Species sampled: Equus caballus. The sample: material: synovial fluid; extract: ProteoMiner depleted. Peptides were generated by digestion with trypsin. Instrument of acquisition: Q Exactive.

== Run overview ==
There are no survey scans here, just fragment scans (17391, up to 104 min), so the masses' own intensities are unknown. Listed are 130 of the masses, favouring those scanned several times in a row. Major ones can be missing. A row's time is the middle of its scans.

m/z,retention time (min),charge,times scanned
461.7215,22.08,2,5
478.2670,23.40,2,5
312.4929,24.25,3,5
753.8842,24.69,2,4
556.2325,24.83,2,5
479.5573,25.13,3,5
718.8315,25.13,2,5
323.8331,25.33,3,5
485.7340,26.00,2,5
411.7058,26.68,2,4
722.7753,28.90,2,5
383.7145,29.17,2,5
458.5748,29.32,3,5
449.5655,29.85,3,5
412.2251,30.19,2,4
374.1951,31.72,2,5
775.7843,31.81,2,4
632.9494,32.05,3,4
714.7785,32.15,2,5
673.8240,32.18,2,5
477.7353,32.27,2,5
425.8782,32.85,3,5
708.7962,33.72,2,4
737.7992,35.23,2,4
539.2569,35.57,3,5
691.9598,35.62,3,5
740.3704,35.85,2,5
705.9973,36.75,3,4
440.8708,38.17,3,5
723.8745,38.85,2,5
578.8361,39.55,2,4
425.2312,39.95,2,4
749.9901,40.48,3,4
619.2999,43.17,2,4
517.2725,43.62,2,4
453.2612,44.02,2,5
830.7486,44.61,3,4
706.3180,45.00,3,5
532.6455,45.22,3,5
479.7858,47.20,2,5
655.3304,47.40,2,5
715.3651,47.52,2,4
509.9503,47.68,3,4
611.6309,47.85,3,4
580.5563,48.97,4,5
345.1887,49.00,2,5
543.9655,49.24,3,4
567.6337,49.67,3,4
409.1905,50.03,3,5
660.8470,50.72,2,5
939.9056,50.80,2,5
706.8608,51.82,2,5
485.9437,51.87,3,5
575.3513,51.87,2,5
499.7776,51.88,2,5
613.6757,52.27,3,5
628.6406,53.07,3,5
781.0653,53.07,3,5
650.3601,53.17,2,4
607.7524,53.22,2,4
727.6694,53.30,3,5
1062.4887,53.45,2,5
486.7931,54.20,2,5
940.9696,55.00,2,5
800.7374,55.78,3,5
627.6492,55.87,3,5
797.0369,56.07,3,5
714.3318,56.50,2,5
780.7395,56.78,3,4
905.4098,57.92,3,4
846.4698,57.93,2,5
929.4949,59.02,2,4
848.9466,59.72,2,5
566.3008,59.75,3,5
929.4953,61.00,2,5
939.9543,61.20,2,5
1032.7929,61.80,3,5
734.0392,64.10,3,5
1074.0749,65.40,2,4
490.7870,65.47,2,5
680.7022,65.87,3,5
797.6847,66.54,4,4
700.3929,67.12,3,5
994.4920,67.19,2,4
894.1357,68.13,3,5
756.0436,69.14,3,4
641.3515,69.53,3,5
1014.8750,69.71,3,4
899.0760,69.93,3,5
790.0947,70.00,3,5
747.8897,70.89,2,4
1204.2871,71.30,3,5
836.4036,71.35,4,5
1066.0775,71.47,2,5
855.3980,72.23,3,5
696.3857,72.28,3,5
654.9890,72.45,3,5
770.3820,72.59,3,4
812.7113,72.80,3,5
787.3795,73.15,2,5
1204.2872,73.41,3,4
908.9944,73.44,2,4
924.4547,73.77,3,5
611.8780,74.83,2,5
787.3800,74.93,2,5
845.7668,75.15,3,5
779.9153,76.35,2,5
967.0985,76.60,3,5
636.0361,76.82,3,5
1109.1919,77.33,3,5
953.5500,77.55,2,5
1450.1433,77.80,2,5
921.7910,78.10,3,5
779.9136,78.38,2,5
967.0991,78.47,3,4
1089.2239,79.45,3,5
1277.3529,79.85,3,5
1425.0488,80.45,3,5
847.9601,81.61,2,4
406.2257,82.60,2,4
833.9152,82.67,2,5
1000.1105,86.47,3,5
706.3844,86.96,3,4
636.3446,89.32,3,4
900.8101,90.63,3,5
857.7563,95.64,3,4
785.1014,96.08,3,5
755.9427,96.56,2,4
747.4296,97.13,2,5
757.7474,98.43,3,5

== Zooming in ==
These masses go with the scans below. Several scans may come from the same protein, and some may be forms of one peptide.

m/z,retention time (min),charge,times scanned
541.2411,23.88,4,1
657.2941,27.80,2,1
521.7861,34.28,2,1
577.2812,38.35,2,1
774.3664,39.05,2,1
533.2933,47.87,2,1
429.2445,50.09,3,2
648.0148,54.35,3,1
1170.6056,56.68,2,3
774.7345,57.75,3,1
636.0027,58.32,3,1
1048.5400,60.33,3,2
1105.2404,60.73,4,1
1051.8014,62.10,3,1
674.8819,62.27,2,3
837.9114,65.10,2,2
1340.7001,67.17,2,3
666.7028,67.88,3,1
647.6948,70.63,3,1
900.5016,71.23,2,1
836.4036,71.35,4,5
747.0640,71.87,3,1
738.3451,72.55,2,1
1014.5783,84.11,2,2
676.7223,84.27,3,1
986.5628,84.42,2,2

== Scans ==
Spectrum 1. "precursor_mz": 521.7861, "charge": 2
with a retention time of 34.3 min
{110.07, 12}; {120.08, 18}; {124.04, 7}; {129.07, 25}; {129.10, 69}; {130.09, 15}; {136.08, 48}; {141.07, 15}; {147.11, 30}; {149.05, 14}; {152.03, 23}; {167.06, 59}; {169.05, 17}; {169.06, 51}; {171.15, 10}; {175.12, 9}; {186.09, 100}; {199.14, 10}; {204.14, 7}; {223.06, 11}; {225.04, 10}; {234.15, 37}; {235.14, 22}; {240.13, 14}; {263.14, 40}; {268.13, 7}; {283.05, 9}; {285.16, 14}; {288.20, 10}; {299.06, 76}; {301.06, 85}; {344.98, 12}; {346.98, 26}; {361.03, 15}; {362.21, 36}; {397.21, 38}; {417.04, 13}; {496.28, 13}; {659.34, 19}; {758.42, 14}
Peak assignments:
| m/z | ion |
|---|---|
| 129.10 | y1-H2O |
| 130.09 | y1-NH3 |
| 136.08 | imm Y |
| 147.11 | y1 |
| 169.06 | b2-NH3 |
| 186.09 | b2 |
| 234.15 | y2 |
| 268.13 | b3-NH3 |
| 285.16 | b3 |
| 362.21 | internal VVY |
| 397.21 | y3 |
| 496.28 | y4 |
| 659.34 | y5 |
| 758.42 | y6 |
Proposed peptide: GQVVYVYSK [confident, 99%]

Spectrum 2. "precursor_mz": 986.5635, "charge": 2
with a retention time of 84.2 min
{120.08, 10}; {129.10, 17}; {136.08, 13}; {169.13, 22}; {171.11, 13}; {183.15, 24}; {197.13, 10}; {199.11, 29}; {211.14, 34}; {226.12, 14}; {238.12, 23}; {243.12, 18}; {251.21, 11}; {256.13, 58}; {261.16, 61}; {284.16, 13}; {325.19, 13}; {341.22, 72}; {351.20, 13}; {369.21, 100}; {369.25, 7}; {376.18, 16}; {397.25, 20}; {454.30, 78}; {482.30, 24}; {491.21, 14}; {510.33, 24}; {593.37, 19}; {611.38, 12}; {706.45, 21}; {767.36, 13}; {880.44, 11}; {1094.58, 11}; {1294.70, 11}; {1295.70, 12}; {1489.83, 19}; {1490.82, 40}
Peak assignments:
| m/z | ion |
|---|---|
| 129.10 | y1-H2O |
| 136.08 | imm Y |
| 169.13 | internal PV-CO |
| 171.11 | internal GL |
| 183.15 | a2 |
| 197.13 | internal PV |
| 199.11 | internal PT |
| 211.14 | b2 |
| 238.12 | internal PTG-H2O |
| 256.13 | internal PTG |
| 261.16 | y2 |
| 284.16 | internal PVS |
| 341.22 | a4 |
| 351.20 | b4-H2O |
| 369.21 | b4 |
| 376.18 | y3 |
| 397.25 | internal LPVS |
| 454.30 | a5 |
| 482.30 | b5 |
| 491.21 | y4 |
| 510.33 | internal PVSLL |
| 611.38 | internal PVSLLT |
| 767.36 | y6 |
| 880.44 | y7 |
| 1094.58 | y9 |
| 1294.70 | y11 |
| 1295.70 | y11 13C |
| 1490.82 | y13 |
Proposed peptide: LPTGLPVSLLTLYLDN(deam)NK [fairly confident, 95%]

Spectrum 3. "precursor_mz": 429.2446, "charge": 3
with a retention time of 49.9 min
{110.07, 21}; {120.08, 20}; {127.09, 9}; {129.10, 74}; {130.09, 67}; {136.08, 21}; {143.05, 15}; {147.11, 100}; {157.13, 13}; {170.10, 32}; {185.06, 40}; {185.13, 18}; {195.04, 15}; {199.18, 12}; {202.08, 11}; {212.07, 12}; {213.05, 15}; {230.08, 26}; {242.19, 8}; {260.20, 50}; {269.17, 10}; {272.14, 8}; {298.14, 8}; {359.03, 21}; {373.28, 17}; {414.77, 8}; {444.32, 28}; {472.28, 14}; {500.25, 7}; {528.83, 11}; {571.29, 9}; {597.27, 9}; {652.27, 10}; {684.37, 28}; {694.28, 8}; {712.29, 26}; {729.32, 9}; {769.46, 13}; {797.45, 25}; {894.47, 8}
Peak assignments:
| m/z | ion |
|---|---|
| 129.10 | y1-H2O |
| 130.09 | y1-NH3 |
| 147.11 | y1 |
| 157.13 | internal IA-CO |
| 185.13 | internal IA |
| 202.08 | a2 |
| 212.07 | b2-H2O |
| 213.05 | b2-NH3 |
| 230.08 | b2 |
| 242.19 | y2-H2O |
| 260.20 | y2 |
| 272.14 | internal DR |
| 373.28 | y3 |
| 414.77 | y7++ |
| 444.32 | y4 |
| 472.28 | y8++ |
| 500.25 | internal LDRD |
| 528.83 | y9++ |
| 597.27 | b5-NH3 |
| 712.29 | b6-NH3 |
| 729.32 | b6 |
Proposed peptide: DNLDRDIALLK [confident, 99%]

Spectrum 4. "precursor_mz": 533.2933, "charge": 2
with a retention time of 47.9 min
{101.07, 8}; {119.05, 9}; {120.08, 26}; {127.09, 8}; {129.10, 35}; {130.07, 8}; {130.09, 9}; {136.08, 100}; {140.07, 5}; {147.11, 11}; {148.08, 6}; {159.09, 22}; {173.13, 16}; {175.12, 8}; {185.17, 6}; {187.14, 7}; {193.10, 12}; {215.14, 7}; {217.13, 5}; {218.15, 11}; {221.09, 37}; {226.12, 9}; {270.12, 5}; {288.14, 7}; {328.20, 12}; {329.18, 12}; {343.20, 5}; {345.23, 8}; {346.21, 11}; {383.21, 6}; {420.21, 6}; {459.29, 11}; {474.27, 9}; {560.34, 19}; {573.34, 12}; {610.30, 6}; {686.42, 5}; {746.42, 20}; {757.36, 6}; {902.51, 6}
Peak assignments:
| m/z | ion |
|---|---|
| 101.07 | imm Q |
| 129.10 | y1-H2O |
| 130.09 | y1-NH3 |
| 136.08 | imm Y |
| 147.11 | y1 |
| 159.09 | imm W |
| 187.14 | internal TI-CO |
| 193.10 | a2 |
| 215.14 | internal TI |
| 218.15 | y2 |
| 221.09 | b2 |
| 270.12 | internal WT-H2O |
| 288.14 | internal WT |
| 328.20 | y3-H2O |
| 329.18 | y3-NH3 |
| 343.20 | internal TIQ |
| 346.21 | y3 |
| 459.29 | y4 |
| 560.34 | y5 |
| 746.42 | y6 |
| 902.51 | y8 |
Proposed peptide: YGVWTIQAK [confident, 99%]
Likely also present: KAPQVSTPTLVEIGR/3 at m/z 532.65, with y1 175.12, y3 345.23, y4 474.27, y5 573.34, y6 686.42

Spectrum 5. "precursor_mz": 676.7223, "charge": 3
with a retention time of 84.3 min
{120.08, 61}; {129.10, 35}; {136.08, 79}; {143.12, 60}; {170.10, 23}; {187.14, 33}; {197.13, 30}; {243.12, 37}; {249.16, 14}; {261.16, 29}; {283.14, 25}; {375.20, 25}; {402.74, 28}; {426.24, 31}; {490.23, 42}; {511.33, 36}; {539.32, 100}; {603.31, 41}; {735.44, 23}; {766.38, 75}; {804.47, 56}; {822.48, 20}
Peak assignments:
| m/z | ion |
|---|---|
| 129.10 | y1-H2O |
| 136.08 | imm Y |
| 143.12 | a1 |
| 197.13 | internal PV |
| 261.16 | y2 |
| 375.20 | y3 |
| 426.24 | b4 |
| 490.23 | y4 |
| 511.33 | a5 |
| 539.32 | b5 |
| 603.31 | y5 |
| 735.44 | b7 |
| 766.38 | y6 |
| 804.47 | b8-H2O |
| 822.48 | b8 |
Proposed peptide: (cam)-LPTGLPVSLLTLYLDNNK [leaning, 75%]

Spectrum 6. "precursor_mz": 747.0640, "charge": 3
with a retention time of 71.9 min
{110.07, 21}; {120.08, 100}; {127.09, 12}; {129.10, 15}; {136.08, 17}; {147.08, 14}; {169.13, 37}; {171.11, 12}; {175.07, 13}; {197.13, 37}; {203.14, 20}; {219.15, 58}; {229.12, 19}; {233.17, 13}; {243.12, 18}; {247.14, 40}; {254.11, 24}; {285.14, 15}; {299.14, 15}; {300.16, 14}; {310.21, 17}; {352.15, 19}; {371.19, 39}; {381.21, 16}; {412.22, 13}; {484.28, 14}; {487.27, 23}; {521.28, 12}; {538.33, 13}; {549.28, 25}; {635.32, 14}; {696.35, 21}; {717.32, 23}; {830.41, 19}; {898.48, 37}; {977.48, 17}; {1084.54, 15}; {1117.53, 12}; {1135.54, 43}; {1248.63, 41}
Peak assignments:
| m/z | ion |
|---|---|
| 110.07 | imm H |
| 120.08 | imm F |
| 147.08 | a2 |
| 175.07 | b2 |
| 203.14 | y2 |
| 254.11 | b3-H2O |
| 299.14 | internal PSN |
| 300.16 | internal IDA |
| 310.21 | internal PVI |
| 371.19 | b4 |
| 412.22 | internal PSNL |
| 484.28 | b5 |
| 487.27 | y4 |
| 538.33 | internal PVIID |
| 549.28 | internal PSNLH |
| 696.35 | internal PSNLHF |
| 898.48 | y8 |
| 1084.54 | y10 |
Proposed peptide: SSPVIIDASTAIDAPSNLHFLA [fairly confident, 90%]

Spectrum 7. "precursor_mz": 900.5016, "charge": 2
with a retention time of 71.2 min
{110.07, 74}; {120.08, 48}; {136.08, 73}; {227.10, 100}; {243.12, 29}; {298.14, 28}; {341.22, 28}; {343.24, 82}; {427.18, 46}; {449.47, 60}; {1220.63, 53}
Peak assignments:
| m/z | ion |
|---|---|
| 136.08 | imm Y |
| 227.10 | b2 |
| 298.14 | b3 |
| 343.24 | y3 |
| 427.18 | b4 |
Proposed peptide: PEAELSPASVYSLLPVK [leaning, 80%]

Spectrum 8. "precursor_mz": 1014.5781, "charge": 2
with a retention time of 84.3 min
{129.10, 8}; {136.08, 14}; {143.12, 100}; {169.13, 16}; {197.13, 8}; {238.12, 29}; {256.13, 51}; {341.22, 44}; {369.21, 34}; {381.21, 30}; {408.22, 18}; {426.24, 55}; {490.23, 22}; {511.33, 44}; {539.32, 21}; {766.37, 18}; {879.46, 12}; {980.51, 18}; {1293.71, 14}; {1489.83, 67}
Peak assignments:
| m/z | ion |
|---|---|
| 129.10 | y1-H2O |
| 136.08 | imm Y |
| 143.12 | a1 |
| 169.13 | internal PV-CO |
| 197.13 | internal PV |
| 238.12 | internal PTG-H2O |
| 256.13 | internal PTG |
| 341.22 | a3 |
| 369.21 | b3 |
| 408.22 | b4-H2O |
| 426.24 | b4 |
| 490.23 | y4 |
| 511.33 | a5 |
| 539.32 | b5 |
| 766.37 | y6 |
| 879.46 | y7 |
| 980.51 | y8 |
| 1293.71 | y11 |
| 1489.83 | y13 |
Proposed peptide: (cam)-LPTGLPVSLLTLYLDNNK [tentative, 40%]

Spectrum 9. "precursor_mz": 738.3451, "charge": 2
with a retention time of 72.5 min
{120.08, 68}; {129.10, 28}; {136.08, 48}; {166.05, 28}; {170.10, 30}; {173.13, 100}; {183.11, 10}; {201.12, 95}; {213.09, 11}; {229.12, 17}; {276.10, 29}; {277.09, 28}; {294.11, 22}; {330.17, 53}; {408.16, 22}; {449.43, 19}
Peak assignments:
| m/z | ion |
|---|---|
| 120.08 | imm F |
| 136.08 | imm Y |
| 166.05 | y1 |
| 173.13 | a2 |
| 183.11 | b2-H2O |
| 201.12 | b2 |
| 229.12 | internal LD |
| 276.10 | y2-H2O |
| 277.09 | y2-NH3 |
| 294.11 | y2 |
| 330.17 | b3 |
| 408.16 | y3 |
Proposed peptide: SLEYLDLSFNQM(ox) [fairly confident, 85%]

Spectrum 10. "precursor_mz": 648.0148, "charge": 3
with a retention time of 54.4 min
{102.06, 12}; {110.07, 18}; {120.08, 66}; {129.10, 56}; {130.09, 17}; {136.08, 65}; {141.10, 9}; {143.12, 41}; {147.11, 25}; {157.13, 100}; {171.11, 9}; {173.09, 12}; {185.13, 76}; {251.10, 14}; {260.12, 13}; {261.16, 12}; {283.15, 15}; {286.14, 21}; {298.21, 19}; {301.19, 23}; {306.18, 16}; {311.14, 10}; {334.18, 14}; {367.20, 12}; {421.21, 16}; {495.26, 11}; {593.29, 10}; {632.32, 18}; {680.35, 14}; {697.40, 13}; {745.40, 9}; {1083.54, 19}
Peak assignments:
| m/z | ion |
|---|---|
| 110.07 | imm H |
| 129.10 | y1-H2O |
| 130.09 | y1-NH3 |
| 136.08 | imm Y |
| 143.12 | internal AV-CO |
| 147.11 | y1 |
| 157.13 | a2 |
| 171.11 | internal AV |
| 185.13 | b2 |
| 286.14 | internal AVD |
| 298.21 | b3 |
| 367.20 | y3 |
| 495.26 | y4 |
| 632.32 | y5 |
| 680.35 | y11++ |
| 745.40 | y6 |
| 1083.54 | y9 |
Proposed peptide: ALLAVDYINSHIHQGYK [confident, 99%]

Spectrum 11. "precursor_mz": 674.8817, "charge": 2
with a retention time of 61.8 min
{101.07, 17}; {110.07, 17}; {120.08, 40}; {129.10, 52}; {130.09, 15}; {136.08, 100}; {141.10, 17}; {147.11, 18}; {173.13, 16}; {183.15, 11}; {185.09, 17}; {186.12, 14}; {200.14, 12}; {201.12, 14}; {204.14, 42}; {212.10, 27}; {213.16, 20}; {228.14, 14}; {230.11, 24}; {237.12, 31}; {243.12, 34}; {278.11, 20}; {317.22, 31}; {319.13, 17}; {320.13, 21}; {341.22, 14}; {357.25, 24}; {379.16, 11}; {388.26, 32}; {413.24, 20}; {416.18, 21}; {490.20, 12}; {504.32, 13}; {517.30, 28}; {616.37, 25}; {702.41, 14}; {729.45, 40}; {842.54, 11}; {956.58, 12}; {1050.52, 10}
Peak assignments: none
Proposed peptide: not identified

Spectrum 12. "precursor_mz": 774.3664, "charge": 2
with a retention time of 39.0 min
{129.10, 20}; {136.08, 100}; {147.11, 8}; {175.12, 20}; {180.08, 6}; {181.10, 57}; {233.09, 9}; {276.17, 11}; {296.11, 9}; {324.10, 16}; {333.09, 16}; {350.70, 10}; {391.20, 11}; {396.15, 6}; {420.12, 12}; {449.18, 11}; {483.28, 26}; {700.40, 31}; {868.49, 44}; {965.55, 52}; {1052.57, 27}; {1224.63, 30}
Peak assignments:
| m/z | ion |
|---|---|
| 136.08 | imm Y |
| 175.12 | y1 |
| 296.11 | a2 |
| 324.10 | b2 |
| 333.09 | internal C(cam)GD |
| 391.20 | y3 |
| 420.12 | internal C(cam)GDS |
| 483.28 | y9++ |
| 700.40 | y6 |
| 868.49 | y8 |
| 965.55 | y9 |
| 1052.57 | y10 |
| 1224.63 | y12 |
Proposed peptide: YC(cam)GDSPPAPIVSER [confident, 99%]

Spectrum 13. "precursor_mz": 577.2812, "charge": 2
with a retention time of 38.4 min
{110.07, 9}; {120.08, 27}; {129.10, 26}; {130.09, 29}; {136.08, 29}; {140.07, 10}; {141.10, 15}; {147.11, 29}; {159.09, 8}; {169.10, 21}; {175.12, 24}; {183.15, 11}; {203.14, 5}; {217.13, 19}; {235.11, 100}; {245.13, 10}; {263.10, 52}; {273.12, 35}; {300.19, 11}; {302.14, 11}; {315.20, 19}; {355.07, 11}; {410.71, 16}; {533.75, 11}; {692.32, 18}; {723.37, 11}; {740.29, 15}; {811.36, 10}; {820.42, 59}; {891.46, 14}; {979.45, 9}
Peak assignments:
| m/z | ion |
|---|---|
| 120.08 | imm F |
| 129.10 | y1-H2O |
| 130.09 | y1-NH3 |
| 141.10 | internal AP-CO |
| 147.11 | y1 |
| 169.10 | internal AP |
| 235.11 | a2 |
| 263.10 | b2 |
| 315.20 | y3 |
| 410.71 | y8++ |
| 723.37 | y7 |
| 740.29 | b7 |
| 820.42 | y8 |
| 891.46 | y9 |
Proposed peptide: DFAPASEVPAK with a sodium ion in place of a proton (+21.982 Da); the site is not settled [fairly confident, 90%]

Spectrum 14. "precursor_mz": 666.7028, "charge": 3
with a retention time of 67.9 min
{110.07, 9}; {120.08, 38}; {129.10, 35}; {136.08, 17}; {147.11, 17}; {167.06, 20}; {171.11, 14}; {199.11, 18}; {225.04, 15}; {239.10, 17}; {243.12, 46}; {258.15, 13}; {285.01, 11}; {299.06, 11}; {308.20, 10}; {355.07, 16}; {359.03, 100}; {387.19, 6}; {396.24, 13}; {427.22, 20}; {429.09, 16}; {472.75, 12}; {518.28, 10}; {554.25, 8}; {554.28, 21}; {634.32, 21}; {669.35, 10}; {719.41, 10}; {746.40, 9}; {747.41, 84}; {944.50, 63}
Peak assignments:
| m/z | ion |
|---|---|
| 120.08 | imm F |
| 129.10 | y1-H2O |
| 147.11 | y1 |
| 199.11 | b2-NH3 |
| 258.15 | y2-H2O |
| 308.20 | internal LPP |
| 387.19 | y3-H2O |
| 427.22 | internal PTLD |
| 472.75 | y8++ |
| 518.28 | y4 |
| 634.32 | b6 |
| 669.35 | internal PTLDLE |
| 719.41 | a7 |
| 746.40 | y6 |
| 747.41 | b7 |
| 944.50 | y8 |
Proposed peptide: KSDVGFLPPLPTLDLEEK [fairly confident, 90%]

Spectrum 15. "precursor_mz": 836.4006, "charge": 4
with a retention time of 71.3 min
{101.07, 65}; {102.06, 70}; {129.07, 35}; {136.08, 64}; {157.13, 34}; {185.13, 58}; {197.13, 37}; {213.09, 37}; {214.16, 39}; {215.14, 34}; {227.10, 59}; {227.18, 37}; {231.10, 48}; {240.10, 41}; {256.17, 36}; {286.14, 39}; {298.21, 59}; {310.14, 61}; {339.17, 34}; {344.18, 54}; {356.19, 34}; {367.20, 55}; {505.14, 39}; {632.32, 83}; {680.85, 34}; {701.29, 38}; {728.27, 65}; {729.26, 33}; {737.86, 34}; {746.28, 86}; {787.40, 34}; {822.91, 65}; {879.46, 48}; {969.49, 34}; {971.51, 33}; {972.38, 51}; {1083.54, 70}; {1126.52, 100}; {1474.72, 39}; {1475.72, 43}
Compared with scan 10, this peptide measures about 1400.55 Da heavier. Recurring here: that scan's y3, y5 and y9.
Peak assignments:
| m/z | ion |
|---|---|
| 101.07 | a1 |
| 102.06 | imm E |
| 136.08 | imm Y |
| 157.13 | internal AL-CO |
| 185.13 | internal AL |
| 213.09 | internal DP |
| 214.16 | a2 |
| 227.10 | internal PE |
| 227.18 | internal LL |
| 231.10 | internal ET |
| 256.17 | internal AAL |
| 286.14 | internal AVD |
| 298.21 | internal ALL |
| 339.17 | b3-NH3 |
| 356.19 | b3 |
| 367.20 | y3 |
| 505.14 | internal NC(cam)DD |
| 632.32 | y5 |
| 728.27 | b6-H2O |
| 729.26 | b6-NH3 |
| 737.86 | y12++ |
| 746.28 | b6 |
| 787.40 | y13++ |
| 822.91 | y14++ |
| 879.46 | y15++ |
| 969.49 | y8 |
| 971.51 | y17++ |
| 972.38 | b8 |
| 1083.54 | y9 |
| 1474.72 | y12 |
| 1475.72 | y12 13C |
Proposed peptide: QLNC(cam)DDPETEQAALLAVDYINSHIHQGYK [fairly confident, 90%]

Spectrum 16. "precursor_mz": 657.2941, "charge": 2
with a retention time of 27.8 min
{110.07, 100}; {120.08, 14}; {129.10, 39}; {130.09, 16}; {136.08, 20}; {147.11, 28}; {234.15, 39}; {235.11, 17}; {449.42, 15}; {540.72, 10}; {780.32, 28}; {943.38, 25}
Peak assignments:
| m/z | ion |
|---|---|
| 110.07 | imm H |
| 129.10 | y1-H2O |
| 130.09 | y1-NH3 |
| 136.08 | imm Y |
| 147.11 | y1 |
| 234.15 | y2 |
| 540.72 | b11++ |
| 780.32 | b9 |
| 943.38 | b10 |
Proposed peptide: DGGGASLAEYHSK plus a sodium ion in place of a proton (+21.982 Da), site not determined [tentative, 40%]

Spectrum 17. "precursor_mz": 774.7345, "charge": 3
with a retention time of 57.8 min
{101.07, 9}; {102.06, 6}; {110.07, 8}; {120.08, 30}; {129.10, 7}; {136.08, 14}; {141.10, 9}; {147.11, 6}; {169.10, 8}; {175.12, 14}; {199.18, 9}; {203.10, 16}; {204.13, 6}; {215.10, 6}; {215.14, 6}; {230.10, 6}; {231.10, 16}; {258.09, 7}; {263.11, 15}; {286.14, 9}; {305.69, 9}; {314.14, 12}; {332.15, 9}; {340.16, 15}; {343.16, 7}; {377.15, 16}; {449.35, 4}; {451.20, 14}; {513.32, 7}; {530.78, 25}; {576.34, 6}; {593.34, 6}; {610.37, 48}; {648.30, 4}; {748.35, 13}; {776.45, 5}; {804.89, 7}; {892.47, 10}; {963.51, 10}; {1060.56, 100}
Peak assignments:
| m/z | ion |
|---|---|
| 101.07 | imm Q |
| 102.06 | imm E |
| 120.08 | imm F |
| 141.10 | internal PA-CO |
| 169.10 | internal PA |
| 175.12 | y1 |
| 203.10 | a2 |
| 215.10 | internal VD |
| 215.14 | internal TI |
| 231.10 | b2 |
| 286.14 | internal VDA |
| 305.69 | y5++ |
| 314.14 | b3-H2O |
| 332.15 | b3 |
| 343.16 | internal QVD |
| 451.20 | internal PAN(-nh3)GQ |
| 513.32 | y4 |
| 530.78 | y10++ |
| 593.34 | y5-NH3 |
| 610.37 | y5 |
| 892.47 | y8 |
| 963.51 | y9 |
| 1060.56 | y10 |
Proposed peptide: TETITGFQVDAVPAN(-nh3)GQPPIQR [doubtful, 25%]; alternatively TETITGFQVDAVPANGQ(-nh3)PPIQR [doubtful, 10%]
Localization is not certain.

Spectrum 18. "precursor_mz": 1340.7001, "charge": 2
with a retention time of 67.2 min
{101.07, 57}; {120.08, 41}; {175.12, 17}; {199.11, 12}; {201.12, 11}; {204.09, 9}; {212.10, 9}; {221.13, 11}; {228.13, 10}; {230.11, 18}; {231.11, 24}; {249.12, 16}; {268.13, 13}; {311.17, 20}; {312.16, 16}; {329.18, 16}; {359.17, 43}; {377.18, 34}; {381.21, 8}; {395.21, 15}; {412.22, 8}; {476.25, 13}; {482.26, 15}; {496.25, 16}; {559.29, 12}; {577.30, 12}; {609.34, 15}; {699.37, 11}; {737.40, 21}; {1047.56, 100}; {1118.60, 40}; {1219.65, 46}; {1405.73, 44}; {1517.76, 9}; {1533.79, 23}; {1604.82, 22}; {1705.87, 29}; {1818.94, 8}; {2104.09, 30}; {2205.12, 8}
Peak assignments:
| m/z | ion |
|---|---|
| 101.07 | imm Q |
| 120.08 | imm F |
| 175.12 | y1 |
| 199.11 | internal TP |
| 201.12 | internal VT |
| 212.10 | internal PN |
| 221.13 | a2 |
| 228.13 | internal QV |
| 230.11 | internal TQ |
| 231.11 | b2-H2O |
| 249.12 | b2 |
| 311.17 | internal PNV |
| 329.18 | internal TQV |
| 359.17 | b3-H2O |
| 377.18 | b3 |
| 395.21 | y3 |
| 476.25 | b4 |
| 496.25 | y4 |
| 559.29 | b5-H2O |
| 577.30 | b5 |
| 609.34 | y5 |
| 737.40 | y6 |
| 1047.56 | y9 |
| 1118.60 | y10 |
| 1219.65 | y11 |
| 1405.73 | y12 |
| 1533.79 | y13 |
| 1604.82 | y14 |
| 1705.87 | y15 |
| 1818.94 | y16 |
| 2104.09 | y19 |
| 2205.12 | y20 |
Proposed peptide: FTQVTPTSLTAQWTAPNVQLTGYR [confident, 99%]

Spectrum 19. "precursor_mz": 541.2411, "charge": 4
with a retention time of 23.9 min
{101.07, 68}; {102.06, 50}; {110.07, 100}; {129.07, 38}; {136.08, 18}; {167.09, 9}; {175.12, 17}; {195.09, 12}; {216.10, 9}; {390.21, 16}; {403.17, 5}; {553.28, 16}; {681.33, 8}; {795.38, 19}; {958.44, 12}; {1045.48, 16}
Peak assignments:
| m/z | ion |
|---|---|
| 101.07 | a2 |
| 102.06 | imm E |
| 110.07 | imm H |
| 129.07 | b2 |
| 136.08 | imm Y |
| 167.09 | internal GH-CO |
| 175.12 | y1 |
| 195.09 | internal GH |
| 216.10 | internal SQ |
| 390.21 | y3 |
| 553.28 | y4 |
| 681.33 | y5 |
| 795.38 | y6 |
| 958.44 | y7 |
| 1045.48 | y8 |
Proposed peptide: GAEPGHEGSTGHSYNQYSQR [fairly confident, 90%]

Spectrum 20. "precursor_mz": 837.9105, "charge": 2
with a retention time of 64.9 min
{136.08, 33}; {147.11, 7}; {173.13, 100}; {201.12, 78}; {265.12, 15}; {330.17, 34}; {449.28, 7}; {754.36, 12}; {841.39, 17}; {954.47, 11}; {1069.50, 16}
Peak assignments:
| m/z | ion |
|---|---|
| 136.08 | imm Y |
| 147.11 | y1 |
| 173.13 | a2 |
| 201.12 | b2 |
| 330.17 | b3 |
| 754.36 | y6 |
| 841.39 | y7 |
| 954.47 | y8 |
| 1069.50 | y9 |
Proposed peptide: SLEYLDLSFNQMSK [confident, 99%]

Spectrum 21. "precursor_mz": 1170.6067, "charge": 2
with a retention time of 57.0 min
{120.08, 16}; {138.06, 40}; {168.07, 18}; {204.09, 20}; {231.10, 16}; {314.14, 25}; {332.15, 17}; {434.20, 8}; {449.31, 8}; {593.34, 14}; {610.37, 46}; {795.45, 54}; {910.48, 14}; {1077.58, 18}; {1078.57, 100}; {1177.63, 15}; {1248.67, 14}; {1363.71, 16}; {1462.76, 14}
Peak assignments:
| m/z | ion |
|---|---|
| 120.08 | imm F |
| 231.10 | b2 |
| 314.14 | b3-H2O |
| 332.15 | b3 |
| 434.20 | internal TGFQ |
| 593.34 | y5-NH3 |
| 610.37 | y5 |
| 795.45 | y7 |
| 910.48 | y8 |
| 1078.57 | y10 |
| 1177.63 | y11 |
| 1248.67 | y12 |
| 1363.71 | y13 |
| 1462.76 | y14 |
Proposed peptide: TETITGFQVDAVPAN(deam)GQPPIQR [fairly confident, 90%]

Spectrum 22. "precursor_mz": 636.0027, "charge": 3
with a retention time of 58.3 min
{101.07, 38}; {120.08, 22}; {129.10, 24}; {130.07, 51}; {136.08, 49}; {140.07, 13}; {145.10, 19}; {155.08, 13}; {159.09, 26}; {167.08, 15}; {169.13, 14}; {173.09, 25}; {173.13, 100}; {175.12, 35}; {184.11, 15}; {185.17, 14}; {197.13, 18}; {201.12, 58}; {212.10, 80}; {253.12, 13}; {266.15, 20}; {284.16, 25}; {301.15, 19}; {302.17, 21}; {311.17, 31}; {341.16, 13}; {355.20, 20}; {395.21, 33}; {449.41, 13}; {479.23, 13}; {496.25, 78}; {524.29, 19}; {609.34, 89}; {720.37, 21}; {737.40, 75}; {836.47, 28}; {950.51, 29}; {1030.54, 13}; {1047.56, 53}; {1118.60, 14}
Relative to scan 18, the neutral mass is about 774.40 Da lighter. Shared peaks include scan 18's y1, y3, y4, y5, y6, y9 and y10.
Peak assignments:
| m/z | ion |
|---|---|
| 101.07 | imm Q |
| 136.08 | imm Y |
| 145.10 | internal TA-CO |
| 155.08 | internal TA-H2O |
| 159.09 | imm W |
| 173.09 | internal TA |
| 173.13 | a2 |
| 175.12 | y1 |
| 184.11 | internal PN-CO |
| 201.12 | b2 |
| 212.10 | internal PN |
| 284.16 | b3-H2O |
| 301.15 | internal TAQ |
| 302.17 | b3 |
| 311.17 | internal PNV |
| 355.20 | b4-H2O |
| 395.21 | y3 |
| 479.23 | y4-NH3 |
| 496.25 | y4 |
| 524.29 | y9++ |
| 609.34 | y5 |
| 720.37 | y6-NH3 |
| 737.40 | y6 |
| 836.47 | y7 |
| 950.51 | y8 |
| 1030.54 | y9-NH3 |
| 1047.56 | y9 |
| 1118.60 | y10 |
Proposed peptide: SLTAQWTAPNVQLTGYR [confident, 99%]

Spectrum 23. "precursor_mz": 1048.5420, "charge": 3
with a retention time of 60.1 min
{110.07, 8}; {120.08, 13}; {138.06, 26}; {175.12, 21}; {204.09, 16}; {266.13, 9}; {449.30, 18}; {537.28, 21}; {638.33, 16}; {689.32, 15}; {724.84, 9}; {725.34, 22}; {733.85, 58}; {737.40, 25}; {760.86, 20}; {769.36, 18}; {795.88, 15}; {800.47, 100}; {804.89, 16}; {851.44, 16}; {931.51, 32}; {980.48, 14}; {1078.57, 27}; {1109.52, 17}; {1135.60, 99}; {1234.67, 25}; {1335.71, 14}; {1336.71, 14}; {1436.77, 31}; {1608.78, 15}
Peak assignments:
| m/z | ion |
|---|---|
| 110.07 | imm H |
| 120.08 | imm F |
| 175.12 | y1 |
| 204.09 | b4-NH3++ |
| 266.13 | b2 |
| 537.28 | b5 |
| 638.33 | b6 |
| 689.32 | b13-H2O++ |
| 724.84 | b14-H2O++ |
| 725.34 | b14-NH3++ |
| 733.85 | b14++ |
| 737.40 | b7 |
| 760.86 | b15-NH3++ |
| 769.36 | b15++ |
| 795.88 | b16-H2O++ |
| 800.47 | y7 |
| 804.89 | b16++ |
| 851.44 | b8 |
| 931.51 | y8 |
| 980.48 | b9 |
| 1078.57 | y9 |
| 1109.52 | b10 |
| 1135.60 | y10 |
| 1234.67 | y11 |
| 1335.71 | y12 |
| 1336.71 | y12 13C |
| 1436.77 | y13 |
| 1608.78 | b16 |
Proposed peptide: HQGTITVNEEGTQAAAVTTVGFMPLSTQVR [confident, 99%]

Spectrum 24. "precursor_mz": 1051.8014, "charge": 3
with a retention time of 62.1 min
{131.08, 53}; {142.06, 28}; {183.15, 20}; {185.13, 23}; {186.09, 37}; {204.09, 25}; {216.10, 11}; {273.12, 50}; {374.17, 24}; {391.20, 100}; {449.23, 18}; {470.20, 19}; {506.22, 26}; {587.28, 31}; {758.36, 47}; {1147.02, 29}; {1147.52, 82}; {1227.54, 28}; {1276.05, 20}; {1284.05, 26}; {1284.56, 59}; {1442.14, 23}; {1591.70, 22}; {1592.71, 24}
Peak assignments:
| m/z | ion |
|---|---|
| 131.08 | a1 |
| 216.10 | internal NT |
| 273.12 | b2 |
| 374.17 | b3 |
| 391.20 | y3 |
| 470.20 | b4-H2O |
| 506.22 | y4 |
| 587.28 | b5 |
| 758.36 | y13++ |
| 1147.02 | y19++ |
| 1284.05 | y21++ |
| 1284.56 | y21++ 13C |
Proposed peptide: (cam)-TNTNVNC(cam)PIEC(cam)FMPLDVQADRDDSRE [tentative, 40%]

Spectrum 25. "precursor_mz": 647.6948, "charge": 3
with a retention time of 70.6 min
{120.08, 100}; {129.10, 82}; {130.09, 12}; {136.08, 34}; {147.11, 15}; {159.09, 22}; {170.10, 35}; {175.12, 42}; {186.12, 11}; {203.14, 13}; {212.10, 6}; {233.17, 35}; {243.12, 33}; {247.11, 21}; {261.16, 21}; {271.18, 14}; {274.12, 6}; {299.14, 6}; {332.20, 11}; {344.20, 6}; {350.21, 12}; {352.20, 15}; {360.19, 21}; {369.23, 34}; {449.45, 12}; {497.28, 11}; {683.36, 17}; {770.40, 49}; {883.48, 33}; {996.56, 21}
Peak assignments:
| m/z | ion |
|---|---|
| 120.08 | imm F |
| 159.09 | imm W |
| 175.12 | y1 |
| 212.10 | internal PN |
| 233.17 | a2 |
| 261.16 | b2 |
| 274.12 | internal SW |
| 299.14 | internal PNS |
| 332.20 | b3 |
| 352.20 | y3-NH3 |
| 369.23 | y3 |
| 497.28 | y4 |
| 683.36 | y5 |
| 770.40 | y6 |
| 883.48 | y7 |
| 996.56 | y8 |
Proposed peptide: FLATTPNSLLISWQPPR [confident, 99%]

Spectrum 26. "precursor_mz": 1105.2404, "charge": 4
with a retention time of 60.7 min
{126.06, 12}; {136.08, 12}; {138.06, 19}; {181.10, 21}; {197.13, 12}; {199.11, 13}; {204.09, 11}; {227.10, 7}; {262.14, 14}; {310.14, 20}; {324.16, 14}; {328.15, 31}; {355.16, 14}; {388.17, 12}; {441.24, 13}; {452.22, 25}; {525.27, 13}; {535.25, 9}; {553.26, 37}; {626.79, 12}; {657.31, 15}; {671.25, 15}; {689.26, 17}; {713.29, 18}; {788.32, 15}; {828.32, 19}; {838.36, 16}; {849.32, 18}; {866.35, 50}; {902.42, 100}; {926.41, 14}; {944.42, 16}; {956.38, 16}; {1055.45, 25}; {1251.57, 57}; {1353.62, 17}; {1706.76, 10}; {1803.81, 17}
Peak assignments:
| m/z | ion |
|---|---|
| 136.08 | imm Y |
| 181.10 | internal PT-H2O |
| 197.13 | internal VP |
| 199.11 | internal PT |
| 227.10 | internal EP |
| 262.14 | y2 |
| 310.14 | internal PTE-H2O |
| 324.16 | internal EPP |
| 328.15 | internal PTE |
| 355.16 | internal PEQ |
| 388.17 | internal C(cam)NI |
| 441.24 | internal PTEI |
| 452.22 | internal PPEQ |
| 535.25 | y4-H2O |
| 553.26 | y4 |
| 657.31 | internal PTEITD |
| 713.29 | y5 |
| 828.32 | y6 |
| 838.36 | a6 |
| 849.32 | b6-NH3 |
| 866.35 | b6 |
| 902.42 | y15++ |
| 956.38 | y7 |
| 1055.45 | y8 |
| 1251.57 | y10 |
| 1706.76 | y14 |
| 1803.81 | y15 |
Proposed peptide: WEYC(cam)NIPSC(cam)TSSSVPTEITDASEPPEQTPVVQDC(cam)YQDK [fairly confident, 90%]

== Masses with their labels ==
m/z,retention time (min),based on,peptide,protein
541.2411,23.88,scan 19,GAEPGHEGSTGHSYNQYSQR,FN1
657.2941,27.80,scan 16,DGGGASLAEYHSK + a sodium ion in place of a proton (+21.982 Da) (site open) (only a guess),"APOA1, if the peptide is right"
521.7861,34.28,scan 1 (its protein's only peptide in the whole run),GQVVYVYSK,MIA (rests on one peptide)
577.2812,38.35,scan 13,DFAPASEVPAK with a sodium ion in place of a proton (+21.982 Da) (unlocalised),Uncharacterized protein (A0A9L0TEW1)
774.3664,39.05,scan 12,YC(cam)GDSPPAPIVSER,PCOLCE2
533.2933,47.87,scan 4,YGVWTIQAK,Complement C5 (A0A9L0RMF3)
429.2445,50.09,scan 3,DNLDRDIALLK,Prothrombin (F7BFJ1)
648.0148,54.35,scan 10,ALLAVDYINSHIHQGYK,AHSG
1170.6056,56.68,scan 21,TETITGFQVDAVPAN(deam)GQPPIQR,FN1
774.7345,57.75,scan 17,TETITGFQVDAVPAN(-nh3)GQPPIQR (only a guess),"FN1, if the peptide is right"
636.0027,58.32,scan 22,SLTAQWTAPNVQLTGYR,FN1
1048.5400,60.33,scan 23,HQGTITVNEEGTQAAAVTTVGFMPLSTQVR,SERPIND1
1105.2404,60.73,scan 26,WEYC(cam)NIPSC(cam)TSSSVPTEITDASEPPEQTPVVQDC(cam)YQDK,PLG
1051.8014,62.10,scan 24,(cam)-TNTNVNC(cam)PIEC(cam)FMPLDVQADRDDSRE (only a guess),"FN1, if the peptide is right"
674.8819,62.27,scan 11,not assigned,-
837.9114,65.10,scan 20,SLEYLDLSFNQMSK,LUM
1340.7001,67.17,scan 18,FTQVTPTSLTAQWTAPNVQLTGYR,FN1
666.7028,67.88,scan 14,KSDVGFLPPLPTLDLEEK,AFM
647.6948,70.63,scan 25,FLATTPNSLLISWQPPR,FN1
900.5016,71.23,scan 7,PEAELSPASVYSLLPVK (uncertain),"A2M, if the peptide is right"
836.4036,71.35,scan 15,QLNC(cam)DDPETEQAALLAVDYINSHIHQGYK,AHSG
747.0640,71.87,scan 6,SSPVIIDASTAIDAPSNLHFLA,FN1
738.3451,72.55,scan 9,SLEYLDLSFNQM(ox),LUM
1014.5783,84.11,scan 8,(cam)-LPTGLPVSLLTLYLDNNK (only a guess),"LUM, if the peptide is right"
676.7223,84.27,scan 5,(cam)-LPTGLPVSLLTLYLDNNK (uncertain),"LUM, if the peptide is right"
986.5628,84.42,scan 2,LPTGLPVSLLTLYLDN(deam)NK,LUM

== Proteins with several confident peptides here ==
- Scans 2, 9 and 20: 3 peptides of Lumican (LUM, A0A9L0T021). These scans cover residues 201-232 of its 354 residues. Scans 5 and 8 may belong here too.
- Scans 6, 18, 19, 21, 22 and 25: 6 peptides of Fibronectin (FN1, Q28377). These scans cover residues 1821-1844, 1929-1950, 1983-2018 and 2428-2447 of its 2477 residues. Scans 17 and 24 may belong here too.
- Scans 10 and 15: 2 peptides of Alpha-2-HS-glycoprotein (AHSG, A0A5F5Q0V8). These scans cover residues 29-57 of its 363 residues.